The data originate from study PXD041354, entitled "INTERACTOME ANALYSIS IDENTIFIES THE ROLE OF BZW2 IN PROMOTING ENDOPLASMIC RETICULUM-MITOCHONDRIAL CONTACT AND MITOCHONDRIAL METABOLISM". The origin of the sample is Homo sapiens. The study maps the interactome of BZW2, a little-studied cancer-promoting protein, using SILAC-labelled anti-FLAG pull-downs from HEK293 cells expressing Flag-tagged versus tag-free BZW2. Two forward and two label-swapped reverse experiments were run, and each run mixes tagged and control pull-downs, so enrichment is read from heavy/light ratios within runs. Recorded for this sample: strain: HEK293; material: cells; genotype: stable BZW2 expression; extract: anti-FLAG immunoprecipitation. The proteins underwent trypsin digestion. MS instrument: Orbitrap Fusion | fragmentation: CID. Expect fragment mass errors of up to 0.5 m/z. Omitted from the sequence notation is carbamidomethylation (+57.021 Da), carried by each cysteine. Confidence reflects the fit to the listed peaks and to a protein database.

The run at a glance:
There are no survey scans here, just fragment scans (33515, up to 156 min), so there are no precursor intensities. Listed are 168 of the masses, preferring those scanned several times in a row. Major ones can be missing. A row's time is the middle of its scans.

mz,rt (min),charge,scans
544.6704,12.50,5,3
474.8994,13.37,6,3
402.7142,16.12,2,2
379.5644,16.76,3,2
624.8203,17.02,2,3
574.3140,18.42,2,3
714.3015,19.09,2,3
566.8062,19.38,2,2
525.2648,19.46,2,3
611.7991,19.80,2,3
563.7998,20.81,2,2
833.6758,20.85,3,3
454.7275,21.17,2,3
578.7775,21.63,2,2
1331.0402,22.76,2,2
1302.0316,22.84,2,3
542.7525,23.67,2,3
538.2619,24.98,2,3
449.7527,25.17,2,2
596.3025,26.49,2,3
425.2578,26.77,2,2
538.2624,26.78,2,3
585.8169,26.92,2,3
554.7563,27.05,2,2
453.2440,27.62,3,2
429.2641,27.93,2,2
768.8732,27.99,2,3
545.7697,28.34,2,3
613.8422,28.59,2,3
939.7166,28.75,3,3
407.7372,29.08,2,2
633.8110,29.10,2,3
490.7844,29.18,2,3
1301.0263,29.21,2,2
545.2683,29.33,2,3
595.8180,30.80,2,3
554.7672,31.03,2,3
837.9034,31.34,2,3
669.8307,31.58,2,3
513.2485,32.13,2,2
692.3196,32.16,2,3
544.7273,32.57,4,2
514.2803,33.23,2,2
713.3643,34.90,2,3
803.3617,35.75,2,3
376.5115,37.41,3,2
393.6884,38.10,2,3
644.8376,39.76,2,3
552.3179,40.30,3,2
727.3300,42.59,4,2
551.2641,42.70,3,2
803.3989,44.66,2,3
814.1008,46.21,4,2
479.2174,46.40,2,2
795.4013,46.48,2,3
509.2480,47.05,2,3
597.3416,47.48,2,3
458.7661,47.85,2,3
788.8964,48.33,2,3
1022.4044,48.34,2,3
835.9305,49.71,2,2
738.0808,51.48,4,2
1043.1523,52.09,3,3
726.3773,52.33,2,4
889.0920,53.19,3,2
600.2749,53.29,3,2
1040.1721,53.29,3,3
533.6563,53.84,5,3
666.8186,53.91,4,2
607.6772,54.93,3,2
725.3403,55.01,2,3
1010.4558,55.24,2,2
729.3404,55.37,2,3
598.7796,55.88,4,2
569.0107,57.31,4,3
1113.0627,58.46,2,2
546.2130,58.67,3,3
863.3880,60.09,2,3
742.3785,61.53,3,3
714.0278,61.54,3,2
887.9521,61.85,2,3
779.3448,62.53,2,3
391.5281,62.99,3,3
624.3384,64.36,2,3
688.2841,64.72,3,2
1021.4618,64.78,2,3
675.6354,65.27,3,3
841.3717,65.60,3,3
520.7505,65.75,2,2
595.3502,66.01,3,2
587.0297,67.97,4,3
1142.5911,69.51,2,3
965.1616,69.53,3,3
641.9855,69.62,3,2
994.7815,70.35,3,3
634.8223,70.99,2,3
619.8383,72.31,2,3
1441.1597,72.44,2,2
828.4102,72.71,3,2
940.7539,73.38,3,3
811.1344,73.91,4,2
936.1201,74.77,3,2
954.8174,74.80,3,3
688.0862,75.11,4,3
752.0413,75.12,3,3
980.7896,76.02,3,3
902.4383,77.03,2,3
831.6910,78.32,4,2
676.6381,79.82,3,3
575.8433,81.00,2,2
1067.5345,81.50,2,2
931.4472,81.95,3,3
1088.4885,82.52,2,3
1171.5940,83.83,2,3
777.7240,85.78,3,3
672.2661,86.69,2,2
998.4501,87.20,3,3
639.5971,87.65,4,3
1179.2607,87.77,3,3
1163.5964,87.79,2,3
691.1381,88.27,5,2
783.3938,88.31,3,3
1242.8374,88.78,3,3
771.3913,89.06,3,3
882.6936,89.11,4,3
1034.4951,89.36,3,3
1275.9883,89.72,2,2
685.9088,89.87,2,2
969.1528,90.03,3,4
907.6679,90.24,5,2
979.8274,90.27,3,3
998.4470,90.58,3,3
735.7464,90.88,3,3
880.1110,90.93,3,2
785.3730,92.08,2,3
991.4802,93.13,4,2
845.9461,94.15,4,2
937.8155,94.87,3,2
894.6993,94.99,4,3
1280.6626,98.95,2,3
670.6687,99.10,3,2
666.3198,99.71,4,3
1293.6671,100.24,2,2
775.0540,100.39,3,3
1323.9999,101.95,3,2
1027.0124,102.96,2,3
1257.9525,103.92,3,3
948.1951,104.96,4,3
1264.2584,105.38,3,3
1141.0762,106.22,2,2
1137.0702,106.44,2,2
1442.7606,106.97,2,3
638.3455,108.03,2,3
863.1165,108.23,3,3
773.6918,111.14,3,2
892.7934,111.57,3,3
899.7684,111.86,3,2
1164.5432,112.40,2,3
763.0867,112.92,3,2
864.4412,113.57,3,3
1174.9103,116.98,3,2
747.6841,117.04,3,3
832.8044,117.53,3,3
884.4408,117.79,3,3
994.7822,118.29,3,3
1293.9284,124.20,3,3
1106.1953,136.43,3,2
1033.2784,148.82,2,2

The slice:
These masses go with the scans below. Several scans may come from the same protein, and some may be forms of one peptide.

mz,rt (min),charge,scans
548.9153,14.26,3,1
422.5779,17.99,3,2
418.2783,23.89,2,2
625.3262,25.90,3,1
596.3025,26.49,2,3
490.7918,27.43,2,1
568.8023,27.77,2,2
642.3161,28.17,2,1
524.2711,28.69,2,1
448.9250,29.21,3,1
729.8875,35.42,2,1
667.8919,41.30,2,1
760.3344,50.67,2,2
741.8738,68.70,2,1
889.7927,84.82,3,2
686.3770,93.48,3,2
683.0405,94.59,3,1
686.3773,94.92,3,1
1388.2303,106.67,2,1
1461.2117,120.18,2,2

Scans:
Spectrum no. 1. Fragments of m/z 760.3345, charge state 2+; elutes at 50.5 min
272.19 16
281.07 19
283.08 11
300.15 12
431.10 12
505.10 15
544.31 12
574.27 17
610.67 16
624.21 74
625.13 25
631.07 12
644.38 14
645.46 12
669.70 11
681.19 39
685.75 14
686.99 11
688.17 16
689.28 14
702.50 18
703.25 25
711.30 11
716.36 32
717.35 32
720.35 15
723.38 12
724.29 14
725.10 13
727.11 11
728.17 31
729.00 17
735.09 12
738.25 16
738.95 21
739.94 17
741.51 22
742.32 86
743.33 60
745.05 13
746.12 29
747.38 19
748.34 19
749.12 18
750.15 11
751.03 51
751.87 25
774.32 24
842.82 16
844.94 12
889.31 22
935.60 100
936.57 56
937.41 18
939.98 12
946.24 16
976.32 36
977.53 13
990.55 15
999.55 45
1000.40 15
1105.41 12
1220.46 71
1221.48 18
Best hit: WLDESDAEM[+15.9949]ELR[+10.0083]
Confidence in the match: 99%
From: Very-long-chain (3R)-3-hydroxyacyl-CoA dehydratase 3 (HACD3, Q9P035)
Fragment assignments: [(574.27, "y4"), (703.25, "y5"), (774.32, "y6"), (889.31, "y7"), (976.32, "y8"), (1105.41, "y9"), (1220.46, "y10"), (610.67, "y10++"), (300.15, "b2"), (631.07, "b5"), (746.12, "b6"), (946.24, "b8"), (281.07, "y2-NH3"), (728.17, "b6-H2O"), (272.19, "a2"), (544.31, "b4 or y9-H2O++"), (751.03, "precursor-H2O++"), (729.00, "b6-H2O 13C"), (1221.48, "y10 13C")]

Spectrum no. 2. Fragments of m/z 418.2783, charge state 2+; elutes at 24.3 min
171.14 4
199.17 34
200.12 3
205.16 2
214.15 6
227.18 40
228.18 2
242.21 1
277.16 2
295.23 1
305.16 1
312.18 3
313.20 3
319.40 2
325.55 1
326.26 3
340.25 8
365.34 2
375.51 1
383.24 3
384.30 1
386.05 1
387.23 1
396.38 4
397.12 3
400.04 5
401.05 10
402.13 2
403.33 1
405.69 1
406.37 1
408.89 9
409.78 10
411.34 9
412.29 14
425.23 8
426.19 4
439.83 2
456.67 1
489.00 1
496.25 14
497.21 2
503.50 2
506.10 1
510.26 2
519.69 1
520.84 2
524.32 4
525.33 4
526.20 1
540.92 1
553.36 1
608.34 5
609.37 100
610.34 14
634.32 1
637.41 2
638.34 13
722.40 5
Best hit: ILLAVNGK[+8.0142]
Confidence in the match: 95%
From: Membrane-associated progesterone receptor component 2 (PGRMC2, O15173)
Fragment assignments: [(326.26, "y3"), (425.23, "y4"), (496.25, "y5"), (609.37, "y6"), (722.40, "y7"), (227.18, "b2"), (340.25, "b3"), (411.34, "b4"), (199.17, "a2"), (312.18, "a3"), (383.24, "a4"), (497.21, "y5 13C"), (610.34, "y6 13C")]

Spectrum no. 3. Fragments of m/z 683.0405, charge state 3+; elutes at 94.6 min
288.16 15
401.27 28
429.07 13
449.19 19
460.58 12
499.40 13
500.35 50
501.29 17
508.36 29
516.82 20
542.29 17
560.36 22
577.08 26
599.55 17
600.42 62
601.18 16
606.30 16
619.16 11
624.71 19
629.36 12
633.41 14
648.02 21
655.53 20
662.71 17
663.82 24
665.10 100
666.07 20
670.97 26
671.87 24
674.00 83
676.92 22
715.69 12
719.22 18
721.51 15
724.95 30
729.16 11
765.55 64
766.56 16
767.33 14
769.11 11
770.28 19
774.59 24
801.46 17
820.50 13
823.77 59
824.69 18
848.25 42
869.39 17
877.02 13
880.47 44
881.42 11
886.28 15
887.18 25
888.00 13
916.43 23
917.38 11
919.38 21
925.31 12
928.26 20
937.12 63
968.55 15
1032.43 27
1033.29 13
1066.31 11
Best hit: FESEILEAISQNSVVIIR
Confidence in the match: 99%
From: ATP-dependent RNA helicase A (DHX9, Q08211)
Fragment assignments: [(288.16, "y2"), (401.27, "y3"), (500.35, "y4"), (508.36, "y9++"), (600.42, "y11++"), (665.10, "y12++"), (721.51, "y13++"), (606.30, "b5"), (719.22, "b6"), (848.25, "b7"), (919.38, "b8"), (1032.43, "b9"), (516.82, "b9++"), (560.36, "b10++"), (724.95, "b13++"), (774.59, "b14++"), (823.77, "b15++"), (880.47, "b16++"), (937.12, "b17++"), (765.55, "b14-H2O++"), (501.29, "y4 13C"), (1033.29, "b9 13C")]

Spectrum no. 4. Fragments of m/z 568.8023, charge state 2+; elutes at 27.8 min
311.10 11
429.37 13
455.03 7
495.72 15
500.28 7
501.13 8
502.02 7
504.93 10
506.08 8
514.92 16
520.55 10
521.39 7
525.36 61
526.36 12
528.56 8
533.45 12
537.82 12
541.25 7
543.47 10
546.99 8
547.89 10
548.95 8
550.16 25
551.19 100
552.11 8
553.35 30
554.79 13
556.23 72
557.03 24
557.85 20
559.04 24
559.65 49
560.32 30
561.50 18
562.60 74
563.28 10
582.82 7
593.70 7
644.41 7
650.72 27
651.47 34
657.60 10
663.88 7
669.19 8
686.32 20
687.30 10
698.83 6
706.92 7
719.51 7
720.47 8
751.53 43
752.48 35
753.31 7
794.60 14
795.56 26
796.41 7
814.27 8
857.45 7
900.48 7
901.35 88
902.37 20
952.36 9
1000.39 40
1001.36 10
Best hit: K[+8.0142]VSQWWER[+10.0083]
Confidence in the match: 99%
From: Very-long-chain (3R)-3-hydroxyacyl-CoA dehydratase 3 (HACD3, Q9P035)
Fragment assignments: [(500.28, "y3"), (686.32, "y4"), (814.27, "y5"), (901.35, "y6"), (1000.39, "y7"), (952.36, "b7"), (669.19, "y4-NH3"), (559.65, "precursor-H2O++"), (687.30, "y4 13C"), (902.37, "y6 13C"), (1001.36, "y7 13C")]

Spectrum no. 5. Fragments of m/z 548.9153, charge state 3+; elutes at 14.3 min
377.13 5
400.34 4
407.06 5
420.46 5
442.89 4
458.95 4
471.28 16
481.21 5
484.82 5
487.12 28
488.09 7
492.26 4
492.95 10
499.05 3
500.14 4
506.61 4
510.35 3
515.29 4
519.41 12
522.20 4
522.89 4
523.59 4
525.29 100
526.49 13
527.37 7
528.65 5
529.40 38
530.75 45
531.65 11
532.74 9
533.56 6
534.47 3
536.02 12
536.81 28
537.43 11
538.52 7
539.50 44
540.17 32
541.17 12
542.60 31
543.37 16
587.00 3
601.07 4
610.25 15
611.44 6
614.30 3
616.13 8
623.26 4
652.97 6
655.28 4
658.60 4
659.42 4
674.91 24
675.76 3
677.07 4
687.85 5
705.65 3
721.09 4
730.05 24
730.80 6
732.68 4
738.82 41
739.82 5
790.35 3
Best hit: APQEFMTSHSEAGSR[+10.0083]
Confidence in the match: 99%
From: ADP-dependent glucokinase (ADPGK, Q9BRR6)
Fragment assignments: [(529.40, "y5"), (471.28, "y9++"), (536.81, "y10++"), (610.25, "y11++"), (674.91, "y12++"), (738.82, "y13++"), (492.95, "y13+++"), (525.29, "y14+++")]

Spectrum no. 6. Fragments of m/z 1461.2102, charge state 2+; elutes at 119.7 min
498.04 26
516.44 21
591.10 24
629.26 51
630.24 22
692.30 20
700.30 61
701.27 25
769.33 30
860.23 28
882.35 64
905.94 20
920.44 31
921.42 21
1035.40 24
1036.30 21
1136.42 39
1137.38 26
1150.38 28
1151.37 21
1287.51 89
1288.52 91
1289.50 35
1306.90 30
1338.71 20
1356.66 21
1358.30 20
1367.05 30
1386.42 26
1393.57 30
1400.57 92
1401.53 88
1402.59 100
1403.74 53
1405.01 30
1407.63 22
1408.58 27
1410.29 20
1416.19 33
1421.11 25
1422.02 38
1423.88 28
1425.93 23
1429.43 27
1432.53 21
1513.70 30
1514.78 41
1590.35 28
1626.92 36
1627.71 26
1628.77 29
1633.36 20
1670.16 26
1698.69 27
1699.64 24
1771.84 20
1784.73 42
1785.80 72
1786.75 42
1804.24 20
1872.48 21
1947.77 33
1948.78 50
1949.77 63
Best hit: [+43.0058]-ASVSELACIYSALILHDDEVTVTEDK
Confidence in the match: 80%
From: Large ribosomal subunit protein P1 (RPLP1, P05386), if the peptide is right
Fragment assignments: [(591.10, "y5"), (692.30, "y6"), (920.44, "y8"), (1035.40, "y9"), (1150.38, "y10"), (1287.51, "y11"), (1400.57, "y12"), (1513.70, "y13"), (1626.92, "y14"), (1784.73, "y16"), (1947.77, "y17"), (1408.58, "b13"), (1771.84, "b16"), (921.42, "y8 13C"), (1151.37, "y10 13C"), (1401.53, "y12 13C")]

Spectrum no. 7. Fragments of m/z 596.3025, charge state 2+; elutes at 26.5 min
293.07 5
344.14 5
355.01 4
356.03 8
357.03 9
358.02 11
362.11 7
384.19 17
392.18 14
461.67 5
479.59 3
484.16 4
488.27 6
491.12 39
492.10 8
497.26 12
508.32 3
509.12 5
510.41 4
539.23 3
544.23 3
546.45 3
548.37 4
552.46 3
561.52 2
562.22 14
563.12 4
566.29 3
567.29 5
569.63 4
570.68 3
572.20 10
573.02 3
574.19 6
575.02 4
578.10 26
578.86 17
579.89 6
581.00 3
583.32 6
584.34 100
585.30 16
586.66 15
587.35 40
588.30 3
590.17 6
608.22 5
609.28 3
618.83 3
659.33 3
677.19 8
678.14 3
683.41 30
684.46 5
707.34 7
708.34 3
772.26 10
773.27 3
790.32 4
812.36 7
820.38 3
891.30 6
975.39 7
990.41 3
Best hit: ESYEVSLTQK[+8.0142]
Confidence in the match: 99%
From: OCIA domain-containing protein 1 (OCIAD1, Q9NX40)
Fragment assignments: [(384.19, "y3"), (497.26, "y4"), (584.34, "y5"), (683.41, "y6"), (812.36, "y7"), (975.39, "y8"), (509.12, "b4"), (608.22, "b5"), (566.29, "y5-H2O"), (567.29, "y5-NH3"), (362.11, "b3-H2O"), (491.12, "b4-H2O"), (590.17, "b5-H2O"), (677.19, "b6-H2O"), (790.32, "b7-H2O"), (891.30, "b8-H2O"), (587.35, "precursor-H2O++"), (492.10, "b4-H2O 13C"), (585.30, "y5 13C"), (678.14, "b6-H2O 13C"), (684.46, "y6 13C")]

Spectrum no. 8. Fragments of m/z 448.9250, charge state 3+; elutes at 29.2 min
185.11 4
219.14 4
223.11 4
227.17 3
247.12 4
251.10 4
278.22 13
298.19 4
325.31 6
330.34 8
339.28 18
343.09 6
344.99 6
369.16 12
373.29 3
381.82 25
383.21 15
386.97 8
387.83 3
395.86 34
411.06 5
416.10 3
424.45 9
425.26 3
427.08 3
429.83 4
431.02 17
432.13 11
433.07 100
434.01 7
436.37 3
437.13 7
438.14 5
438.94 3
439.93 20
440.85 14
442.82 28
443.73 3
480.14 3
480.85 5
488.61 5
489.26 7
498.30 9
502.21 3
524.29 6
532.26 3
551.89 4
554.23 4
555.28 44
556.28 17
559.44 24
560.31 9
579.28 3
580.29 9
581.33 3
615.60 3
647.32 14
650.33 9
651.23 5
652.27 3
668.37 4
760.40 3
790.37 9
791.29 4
Best hit: K[+8.0142]LENSPLGEALR[+10.0083]
Confidence in the match: 99%
From: OCIA domain-containing protein 1 (OCIAD1, Q9NX40)
Fragment assignments: [(185.11, "y1"), (298.19, "y2"), (369.16, "y3"), (498.30, "y4"), (555.28, "y5"), (278.22, "y5++"), (668.37, "y6"), (383.21, "y7++"), (580.29, "b5"), (339.28, "b6++"), (790.37, "b7"), (395.86, "b7++"), (424.45, "b8++"), (524.29, "b10++"), (650.33, "y6-H2O"), (330.34, "b6-H2O++"), (556.28, "y5 13C"), (581.33, "b5 13C"), (791.29, "b7 13C")]

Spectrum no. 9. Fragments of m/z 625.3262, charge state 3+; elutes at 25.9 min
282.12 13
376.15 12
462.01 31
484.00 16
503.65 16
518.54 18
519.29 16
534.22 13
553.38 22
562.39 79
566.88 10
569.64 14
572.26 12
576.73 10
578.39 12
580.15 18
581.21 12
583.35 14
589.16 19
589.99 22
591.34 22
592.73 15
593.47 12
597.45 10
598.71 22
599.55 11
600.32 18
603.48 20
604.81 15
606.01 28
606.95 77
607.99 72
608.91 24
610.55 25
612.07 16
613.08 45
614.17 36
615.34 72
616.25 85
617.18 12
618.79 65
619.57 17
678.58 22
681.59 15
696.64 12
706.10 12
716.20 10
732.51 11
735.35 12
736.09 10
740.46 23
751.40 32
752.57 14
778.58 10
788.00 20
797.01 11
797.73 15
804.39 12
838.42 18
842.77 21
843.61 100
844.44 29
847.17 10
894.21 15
Best hit: R[+10.0083]GLGAGAGAGEESPATSLPR[+10.0083]
Confidence in the match: 99%
From: Membrane-associated progesterone receptor component 2 (PGRMC2, O15173)
Fragment assignments: [(282.12, "y2"), (583.35, "y5"), (751.40, "y7"), (838.42, "y8"), (613.08, "y12++"), (593.47, "b7"), (562.39, "b13++"), (740.46, "b17++"), (797.01, "b18++"), (752.57, "y7 13C")]

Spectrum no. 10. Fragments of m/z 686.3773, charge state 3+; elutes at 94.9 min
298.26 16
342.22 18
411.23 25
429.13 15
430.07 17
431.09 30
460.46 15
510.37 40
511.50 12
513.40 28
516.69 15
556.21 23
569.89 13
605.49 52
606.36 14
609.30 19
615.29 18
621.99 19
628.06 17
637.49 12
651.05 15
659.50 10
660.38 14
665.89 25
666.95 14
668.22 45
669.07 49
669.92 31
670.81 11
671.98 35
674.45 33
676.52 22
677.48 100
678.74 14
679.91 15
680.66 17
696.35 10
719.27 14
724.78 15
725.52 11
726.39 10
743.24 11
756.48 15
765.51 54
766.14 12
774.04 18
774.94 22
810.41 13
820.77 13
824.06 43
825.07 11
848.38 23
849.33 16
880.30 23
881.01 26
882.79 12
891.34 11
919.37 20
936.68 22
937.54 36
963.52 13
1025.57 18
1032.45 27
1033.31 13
Against scan 3, this peptide measures about 10.01 Da heavier. The peaks in common include that scan's b6, b7, b8, b9, b9++, b13++ and b15++. Shifted by that mass, divided by the ion's charge: that scan's y2 to 298.26, y3 to 411.23, y4 to 510.37, y9++ to 513.40, y11++ to 605.49.
Best hit: FESEILEAISQNSVVIIR[+10.0083]
Confidence in the match: 99%
From: ATP-dependent RNA helicase A (DHX9, Q08211)
Fragment assignments: [(298.26, "y2"), (411.23, "y3"), (510.37, "y4"), (609.30, "y5"), (696.35, "y6"), (810.41, "y7"), (1025.57, "y9"), (513.40, "y9++"), (569.89, "y10++"), (605.49, "y11++"), (719.27, "b6"), (848.38, "b7"), (919.37, "b8"), (1032.45, "b9"), (516.69, "b9++"), (724.78, "b13++"), (824.06, "b15++"), (765.51, "b14-H2O++"), (511.50, "y4 13C"), (849.33, "b7 13C"), (1033.31, "b9 13C")]

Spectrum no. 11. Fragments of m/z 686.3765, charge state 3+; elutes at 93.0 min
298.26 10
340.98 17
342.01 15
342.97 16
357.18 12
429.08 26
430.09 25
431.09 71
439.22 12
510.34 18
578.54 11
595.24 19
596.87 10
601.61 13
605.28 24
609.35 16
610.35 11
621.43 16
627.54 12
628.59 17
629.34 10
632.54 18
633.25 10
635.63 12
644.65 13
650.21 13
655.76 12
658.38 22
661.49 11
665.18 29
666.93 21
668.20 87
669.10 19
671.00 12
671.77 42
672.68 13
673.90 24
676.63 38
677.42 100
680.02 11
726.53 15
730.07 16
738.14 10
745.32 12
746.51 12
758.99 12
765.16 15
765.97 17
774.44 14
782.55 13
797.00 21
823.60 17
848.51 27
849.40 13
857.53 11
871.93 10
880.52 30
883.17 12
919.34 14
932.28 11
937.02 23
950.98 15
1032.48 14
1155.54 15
Same precursor as scan 10, but 2 min earlier. Shared peaks include scan 10's b7, b8, b9, y2, y4, y5 and y11++.
Best hit: FESEILEAISQNSVVIIR[+10.0083]
Confidence in the match: 80%
From: ATP-dependent RNA helicase A (DHX9, Q08211), if the peptide is right
Fragment assignments: [(298.26, "y2"), (510.34, "y4"), (609.35, "y5"), (605.28, "y11++"), (726.53, "y13++"), (848.51, "b7"), (919.34, "b8"), (1032.48, "b9"), (880.52, "b16++"), (937.02, "b17++"), (849.40, "b7 13C")]

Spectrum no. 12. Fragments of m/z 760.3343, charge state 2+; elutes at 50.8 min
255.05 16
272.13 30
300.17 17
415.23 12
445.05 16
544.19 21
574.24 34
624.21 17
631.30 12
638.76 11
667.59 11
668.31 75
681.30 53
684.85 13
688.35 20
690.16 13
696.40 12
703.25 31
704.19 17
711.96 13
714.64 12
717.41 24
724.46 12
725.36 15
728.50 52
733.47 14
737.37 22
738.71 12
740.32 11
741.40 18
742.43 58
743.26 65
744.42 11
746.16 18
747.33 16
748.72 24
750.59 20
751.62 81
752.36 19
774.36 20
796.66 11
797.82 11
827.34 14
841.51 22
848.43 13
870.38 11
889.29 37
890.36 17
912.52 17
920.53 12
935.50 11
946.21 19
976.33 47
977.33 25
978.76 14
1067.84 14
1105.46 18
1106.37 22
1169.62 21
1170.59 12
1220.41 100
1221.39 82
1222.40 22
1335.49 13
The same precursor as scan 1 and at about the same time. Recurring here: scan 1's b8, y4, y5, y6, y7, y8, y9 and y10.
Best hit: WLDESDAEM[+15.9949]ELR[+10.0083]
Confidence in the match: 99%
From: Very-long-chain (3R)-3-hydroxyacyl-CoA dehydratase 3 (HACD3, Q9P035)
Fragment assignments: [(574.24, "y4"), (703.25, "y5"), (774.36, "y6"), (889.29, "y7"), (976.33, "y8"), (1105.46, "y9"), (1220.41, "y10"), (300.17, "b2"), (415.23, "b3"), (544.19, "b4"), (631.30, "b5"), (746.16, "b6"), (946.21, "b8"), (1335.49, "b11"), (272.13, "a2"), (751.62, "precursor-H2O++"), (704.19, "y5 13C"), (890.36, "y7 13C"), (977.33, "y8 13C"), (1221.39, "y10 13C")]

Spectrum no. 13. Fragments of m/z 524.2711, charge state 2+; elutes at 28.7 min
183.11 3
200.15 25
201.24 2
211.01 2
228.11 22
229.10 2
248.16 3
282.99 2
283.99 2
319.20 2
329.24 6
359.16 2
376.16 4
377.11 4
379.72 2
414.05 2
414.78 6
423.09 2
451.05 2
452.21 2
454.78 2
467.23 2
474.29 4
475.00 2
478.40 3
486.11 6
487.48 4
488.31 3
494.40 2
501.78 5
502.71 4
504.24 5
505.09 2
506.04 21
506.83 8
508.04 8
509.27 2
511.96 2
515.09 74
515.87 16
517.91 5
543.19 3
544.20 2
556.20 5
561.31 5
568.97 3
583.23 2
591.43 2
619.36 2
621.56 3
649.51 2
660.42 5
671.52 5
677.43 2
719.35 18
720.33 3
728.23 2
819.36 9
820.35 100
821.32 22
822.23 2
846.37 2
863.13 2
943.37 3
Best hit: NITYEELR[+10.0083]
Confidence in the match: 99%
From: OCIA domain-containing protein 1 (OCIAD1, Q9NX40)
Fragment assignments: [(556.20, "y4"), (719.35, "y5"), (820.35, "y6"), (467.23, "y7++"), (228.11, "b2"), (329.24, "b3"), (474.29, "b4-H2O"), (846.37, "b7-NH3"), (200.15, "a2"), (515.09, "precursor-H2O++"), (720.33, "y5 13C"), (821.32, "y6 13C")]

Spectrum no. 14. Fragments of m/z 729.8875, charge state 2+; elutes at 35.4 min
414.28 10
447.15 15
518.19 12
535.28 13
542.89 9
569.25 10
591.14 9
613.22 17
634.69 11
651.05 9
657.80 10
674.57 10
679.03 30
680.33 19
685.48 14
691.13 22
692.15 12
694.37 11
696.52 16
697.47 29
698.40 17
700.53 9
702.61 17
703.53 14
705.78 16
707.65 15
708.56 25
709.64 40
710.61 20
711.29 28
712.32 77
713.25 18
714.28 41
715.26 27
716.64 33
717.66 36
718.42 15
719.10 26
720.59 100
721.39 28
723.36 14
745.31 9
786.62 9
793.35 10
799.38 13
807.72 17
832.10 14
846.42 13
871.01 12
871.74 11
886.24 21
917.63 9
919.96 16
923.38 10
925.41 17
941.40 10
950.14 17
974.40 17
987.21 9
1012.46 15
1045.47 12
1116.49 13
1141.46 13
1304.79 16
Best hit: SALAAAQTQVAEYK[+8.0142]
Confidence in the match: 99%
From: Golgi integral membrane protein 4 (GOLIM4, O00461)
Fragment assignments: [(447.15, "y3"), (518.19, "y4"), (745.31, "y6"), (846.42, "y7"), (974.40, "y8"), (1045.47, "y9"), (1116.49, "y10"), (651.05, "y12++"), (414.28, "b5"), (613.22, "b7"), (714.28, "b8"), (941.40, "b10"), (1012.46, "b11"), (1141.46, "b12"), (923.38, "b10-H2O"), (720.59, "precursor-H2O++")]

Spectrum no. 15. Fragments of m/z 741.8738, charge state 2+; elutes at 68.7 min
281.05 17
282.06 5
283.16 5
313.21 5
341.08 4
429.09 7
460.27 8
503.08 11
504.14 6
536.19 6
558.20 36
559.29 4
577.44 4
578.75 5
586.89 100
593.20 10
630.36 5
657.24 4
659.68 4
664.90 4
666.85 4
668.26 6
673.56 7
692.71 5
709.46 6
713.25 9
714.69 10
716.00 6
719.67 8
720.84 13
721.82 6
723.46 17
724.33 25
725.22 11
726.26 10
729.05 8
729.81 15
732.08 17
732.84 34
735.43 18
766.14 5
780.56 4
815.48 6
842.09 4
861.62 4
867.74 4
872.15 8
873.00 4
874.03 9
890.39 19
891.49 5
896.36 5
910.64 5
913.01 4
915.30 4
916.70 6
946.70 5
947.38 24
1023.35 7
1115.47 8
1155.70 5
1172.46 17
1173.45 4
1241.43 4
Best hit: FYGPAGPYGIFAGR[+10.0083]
Confidence in the match: 99%
From: Membrane-associated progesterone receptor component 2 (PGRMC2, O15173)
Fragment assignments: [(313.21, "y3"), (460.27, "y4"), (630.36, "y6"), (890.39, "y8"), (947.38, "y9"), (1115.47, "y11"), (558.20, "y11++"), (1172.46, "y12"), (586.89, "y12++"), (668.26, "y13++"), (536.19, "b5"), (593.20, "b6"), (1023.35, "b10"), (1241.43, "b12"), (283.16, "a2"), (732.84, "precursor-H2O++"), (891.49, "y8 13C"), (1173.45, "y12 13C")]

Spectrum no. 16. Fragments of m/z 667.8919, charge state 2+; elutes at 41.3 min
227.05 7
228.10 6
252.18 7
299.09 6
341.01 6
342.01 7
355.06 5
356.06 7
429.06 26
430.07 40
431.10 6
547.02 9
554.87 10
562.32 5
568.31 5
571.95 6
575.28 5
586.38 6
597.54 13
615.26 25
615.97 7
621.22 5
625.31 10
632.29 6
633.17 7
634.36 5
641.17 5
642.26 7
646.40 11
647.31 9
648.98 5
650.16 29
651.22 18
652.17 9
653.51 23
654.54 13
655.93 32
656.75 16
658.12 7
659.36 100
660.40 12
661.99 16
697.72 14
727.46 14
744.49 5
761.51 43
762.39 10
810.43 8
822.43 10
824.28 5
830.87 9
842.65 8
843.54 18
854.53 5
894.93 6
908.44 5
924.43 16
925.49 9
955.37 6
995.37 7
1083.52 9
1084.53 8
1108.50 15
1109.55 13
Best hit: IIAINSELTQPK[+8.0142]
Confidence in the match: 55%
From: Fatty acyl-CoA reductase 1 (FAR1, Q8WVX9), if the peptide is right
Fragment assignments: [(252.18, "y2"), (810.43, "y7"), (924.43, "y8"), (1108.50, "y10"), (554.87, "y10++"), (227.05, "b2"), (854.53, "b8"), (955.37, "b9"), (1083.52, "b10"), (659.36, "precursor-H2O++"), (925.49, "y8 13C"), (1109.55, "y10 13C")]

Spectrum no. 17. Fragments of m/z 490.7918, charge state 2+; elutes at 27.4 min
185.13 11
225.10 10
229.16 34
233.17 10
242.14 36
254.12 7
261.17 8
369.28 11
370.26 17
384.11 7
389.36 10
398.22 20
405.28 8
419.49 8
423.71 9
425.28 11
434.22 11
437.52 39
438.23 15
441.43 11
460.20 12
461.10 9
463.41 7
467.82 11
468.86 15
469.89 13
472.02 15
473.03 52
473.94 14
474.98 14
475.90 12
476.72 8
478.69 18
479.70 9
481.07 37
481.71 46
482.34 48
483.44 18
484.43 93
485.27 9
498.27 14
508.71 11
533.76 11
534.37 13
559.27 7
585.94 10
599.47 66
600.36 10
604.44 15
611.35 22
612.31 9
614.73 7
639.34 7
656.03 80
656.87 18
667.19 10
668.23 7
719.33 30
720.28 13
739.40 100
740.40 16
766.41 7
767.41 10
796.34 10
Best hit: LQQLEALR[+10.0083]
Confidence in the match: 99%
From: Aldehyde dehydrogenase family 3 member A2 (ALDH3A2, P51648)
Fragment assignments: [(185.13, "y1"), (369.28, "y3"), (498.27, "y4"), (611.35, "y5"), (739.40, "y6"), (434.22, "y7++"), (242.14, "b2"), (225.10, "b2-NH3"), (370.26, "b3 or y6++"), (481.71, "precursor-H2O++"), (740.40, "y6 13C")]

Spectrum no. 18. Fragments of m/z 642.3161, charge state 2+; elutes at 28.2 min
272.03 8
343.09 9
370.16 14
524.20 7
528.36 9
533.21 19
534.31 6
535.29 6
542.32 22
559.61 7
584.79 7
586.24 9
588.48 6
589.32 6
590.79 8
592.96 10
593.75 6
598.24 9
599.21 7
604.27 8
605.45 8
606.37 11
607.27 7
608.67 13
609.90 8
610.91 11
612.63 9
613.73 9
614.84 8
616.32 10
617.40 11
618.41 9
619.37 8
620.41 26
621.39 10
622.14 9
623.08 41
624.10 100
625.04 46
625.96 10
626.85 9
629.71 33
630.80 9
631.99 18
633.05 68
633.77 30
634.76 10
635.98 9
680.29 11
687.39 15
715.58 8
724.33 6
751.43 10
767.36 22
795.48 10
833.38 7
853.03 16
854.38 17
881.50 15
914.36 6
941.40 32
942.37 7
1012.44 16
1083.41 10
Best hit: SLAASSSFYGQR[+10.0083]
Confidence in the match: 99%
From: Mannosyl-oligosaccharide glucosidase (MOGS, Q13724)
Fragment assignments: [(370.16, "y3"), (533.21, "y4"), (680.29, "y5"), (767.36, "y6"), (854.38, "y7"), (941.40, "y8"), (1012.44, "y9"), (1083.41, "y10"), (542.32, "y10++"), (272.03, "b3"), (343.09, "b4"), (604.27, "b7"), (751.43, "b8"), (914.36, "b9"), (586.24, "b7-H2O"), (633.05, "precursor-H2O++"), (534.31, "y4 13C"), (942.37, "y8 13C")]

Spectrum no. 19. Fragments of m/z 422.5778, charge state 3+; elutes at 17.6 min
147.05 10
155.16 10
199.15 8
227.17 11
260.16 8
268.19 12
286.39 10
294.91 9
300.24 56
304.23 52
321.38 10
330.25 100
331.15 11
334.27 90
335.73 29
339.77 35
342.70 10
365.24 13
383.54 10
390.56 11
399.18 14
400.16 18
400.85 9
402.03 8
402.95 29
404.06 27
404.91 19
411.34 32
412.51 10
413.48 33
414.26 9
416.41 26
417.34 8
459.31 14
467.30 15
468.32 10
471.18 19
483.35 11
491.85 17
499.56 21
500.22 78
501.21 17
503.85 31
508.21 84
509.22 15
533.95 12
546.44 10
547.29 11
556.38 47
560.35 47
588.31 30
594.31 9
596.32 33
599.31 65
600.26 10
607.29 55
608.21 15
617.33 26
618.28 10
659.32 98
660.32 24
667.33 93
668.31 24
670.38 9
Best hit: DTSPVVASLLQK[+8.0142]
Confidence in the match: 98%
From: Arrestin domain-containing protein 1 (ARRDC1, Q8N5I2)
Fragment assignments: [(155.16, "y1"), (596.32, "y5"), (667.33, "y6"), (334.27, "y6++"), (304.23, "b3"), (500.22, "b5"), (599.31, "b6"), (300.24, "b6++"), (670.38, "b7"), (335.73, "b7++"), (556.38, "b11++"), (501.21, "b5 13C"), (600.26, "b6 13C"), (668.31, "y6 13C")]

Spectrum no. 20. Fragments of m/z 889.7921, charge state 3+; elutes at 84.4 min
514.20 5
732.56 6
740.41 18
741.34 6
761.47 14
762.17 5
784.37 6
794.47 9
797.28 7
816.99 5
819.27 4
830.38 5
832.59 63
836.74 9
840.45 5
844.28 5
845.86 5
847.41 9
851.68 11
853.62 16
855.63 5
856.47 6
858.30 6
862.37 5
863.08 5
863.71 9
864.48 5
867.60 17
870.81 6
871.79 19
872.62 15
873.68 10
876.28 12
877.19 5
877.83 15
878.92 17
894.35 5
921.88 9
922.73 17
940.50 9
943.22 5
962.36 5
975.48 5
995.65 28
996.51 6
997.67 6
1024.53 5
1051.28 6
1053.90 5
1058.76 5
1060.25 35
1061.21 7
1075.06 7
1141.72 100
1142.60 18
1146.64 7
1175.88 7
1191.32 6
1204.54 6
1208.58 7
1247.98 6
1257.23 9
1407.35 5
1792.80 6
Best hit: GDNVYEFHLEFLDLVK[+8.0142]PEPVYK[+8.0142]
Confidence in the match: 99%
From: Very-long-chain (3R)-3-hydroxyacyl-CoA dehydratase 3 (HACD3, Q9P035)
Fragment assignments: [(514.20, "y4"), (740.41, "y6"), (876.28, "y7"), (975.48, "y8"), (732.56, "y12++"), (853.62, "y14++"), (921.88, "y15++"), (995.65, "y16++"), (1060.25, "y17++"), (1141.72, "y18++"), (761.47, "y18+++"), (1191.32, "y19++"), (794.47, "y19+++"), (832.59, "y20+++"), (962.36, "b8"), (1204.54, "b10"), (1175.88, "b20++"), (1257.23, "b21++"), (741.34, "y6 13C"), (877.19, "y7 13C")]

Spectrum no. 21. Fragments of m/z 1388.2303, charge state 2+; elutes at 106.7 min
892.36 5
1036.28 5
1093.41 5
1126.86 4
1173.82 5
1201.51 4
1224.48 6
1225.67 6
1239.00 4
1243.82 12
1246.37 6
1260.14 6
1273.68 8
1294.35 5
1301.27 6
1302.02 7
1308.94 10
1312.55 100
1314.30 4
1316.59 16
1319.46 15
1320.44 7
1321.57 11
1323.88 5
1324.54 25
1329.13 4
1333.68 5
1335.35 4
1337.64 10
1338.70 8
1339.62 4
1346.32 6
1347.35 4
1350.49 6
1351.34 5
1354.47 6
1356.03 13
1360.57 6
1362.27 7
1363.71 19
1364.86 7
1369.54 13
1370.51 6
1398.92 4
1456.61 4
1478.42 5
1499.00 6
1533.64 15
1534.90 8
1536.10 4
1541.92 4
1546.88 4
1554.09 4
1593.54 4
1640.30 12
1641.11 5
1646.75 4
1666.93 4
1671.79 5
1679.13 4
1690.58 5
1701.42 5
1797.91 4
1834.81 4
Best hit: VILSTNIAETSITINDVVYVIDSCK[+8.0142]
Confidence in the match: 65%
From: ATP-dependent RNA helicase A (DHX9, Q08211), if the peptide is right
Fragment assignments: [(892.36, "y7"), (1319.46, "y11"), (1533.64, "y13"), (1646.75, "y14"), (1834.81, "y16"), (1320.44, "y11 13C")]

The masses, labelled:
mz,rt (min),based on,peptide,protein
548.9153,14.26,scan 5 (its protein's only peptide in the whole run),APQEFMTSHSEAGSR[+10.0083],ADPGK (rests on one peptide)
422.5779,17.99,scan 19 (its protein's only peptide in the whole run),DTSPVVASLLQK[+8.0142],ARRDC1 (rests on one peptide)
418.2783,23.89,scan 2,ILLAVNGK[+8.0142],PGRMC2
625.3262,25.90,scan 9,R[+10.0083]GLGAGAGAGEESPATSLPR[+10.0083],PGRMC2
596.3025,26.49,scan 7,ESYEVSLTQK[+8.0142],OCIAD1
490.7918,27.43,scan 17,LQQLEALR[+10.0083],ALDH3A2
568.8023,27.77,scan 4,K[+8.0142]VSQWWER[+10.0083],HACD3
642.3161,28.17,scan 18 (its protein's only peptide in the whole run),SLAASSSFYGQR[+10.0083],MOGS (rests on one peptide)
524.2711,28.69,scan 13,NITYEELR[+10.0083],OCIAD1
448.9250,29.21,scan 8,K[+8.0142]LENSPLGEALR[+10.0083],OCIAD1
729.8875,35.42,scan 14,SALAAAQTQVAEYK[+8.0142],GOLIM4
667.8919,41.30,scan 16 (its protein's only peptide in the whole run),IIAINSELTQPK[+8.0142] (uncertain),"FAR1, if the peptide is right (rests on one peptide)"
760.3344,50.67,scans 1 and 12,WLDESDAEM[+15.9949]ELR[+10.0083],HACD3
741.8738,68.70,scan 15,FYGPAGPYGIFAGR[+10.0083],PGRMC2
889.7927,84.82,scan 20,GDNVYEFHLEFLDLVK[+8.0142]PEPVYK[+8.0142],HACD3
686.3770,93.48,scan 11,FESEILEAISQNSVVIIR[+10.0083] (uncertain),"DHX9, if the peptide is right"
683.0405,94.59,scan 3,FESEILEAISQNSVVIIR,DHX9
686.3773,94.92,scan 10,FESEILEAISQNSVVIIR[+10.0083],DHX9
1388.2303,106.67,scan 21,VILSTNIAETSITINDVVYVIDSCK[+8.0142] (uncertain),"DHX9, if the peptide is right"
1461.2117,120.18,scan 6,[+43.0058]-ASVSELACIYSALILHDDEVTVTEDK (uncertain),"RPLP1, if the peptide is right"

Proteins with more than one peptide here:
- Scans 1, 4, 12 and 20: 3 peptides of Very-long-chain (3R)-3-hydroxyacyl-CoA dehydratase 3 (HACD3, Q9P035). These scans cover residues 51-72, 85-92 and 110-121 of its 362 residues.
- Scans 2, 9 and 15: 3 peptides of Membrane-associated progesterone receptor component 2 (PGRMC2, O15173). These scans cover residues 78-97, 119-126 and 136-149 of its 223 residues.
- Scans 7, 8 and 13: 3 peptides of OCIA domain-containing protein 1 (OCIAD1, Q9NX40). These scans cover residues 104-115, 196-203 and 208-217 of its 245 residues.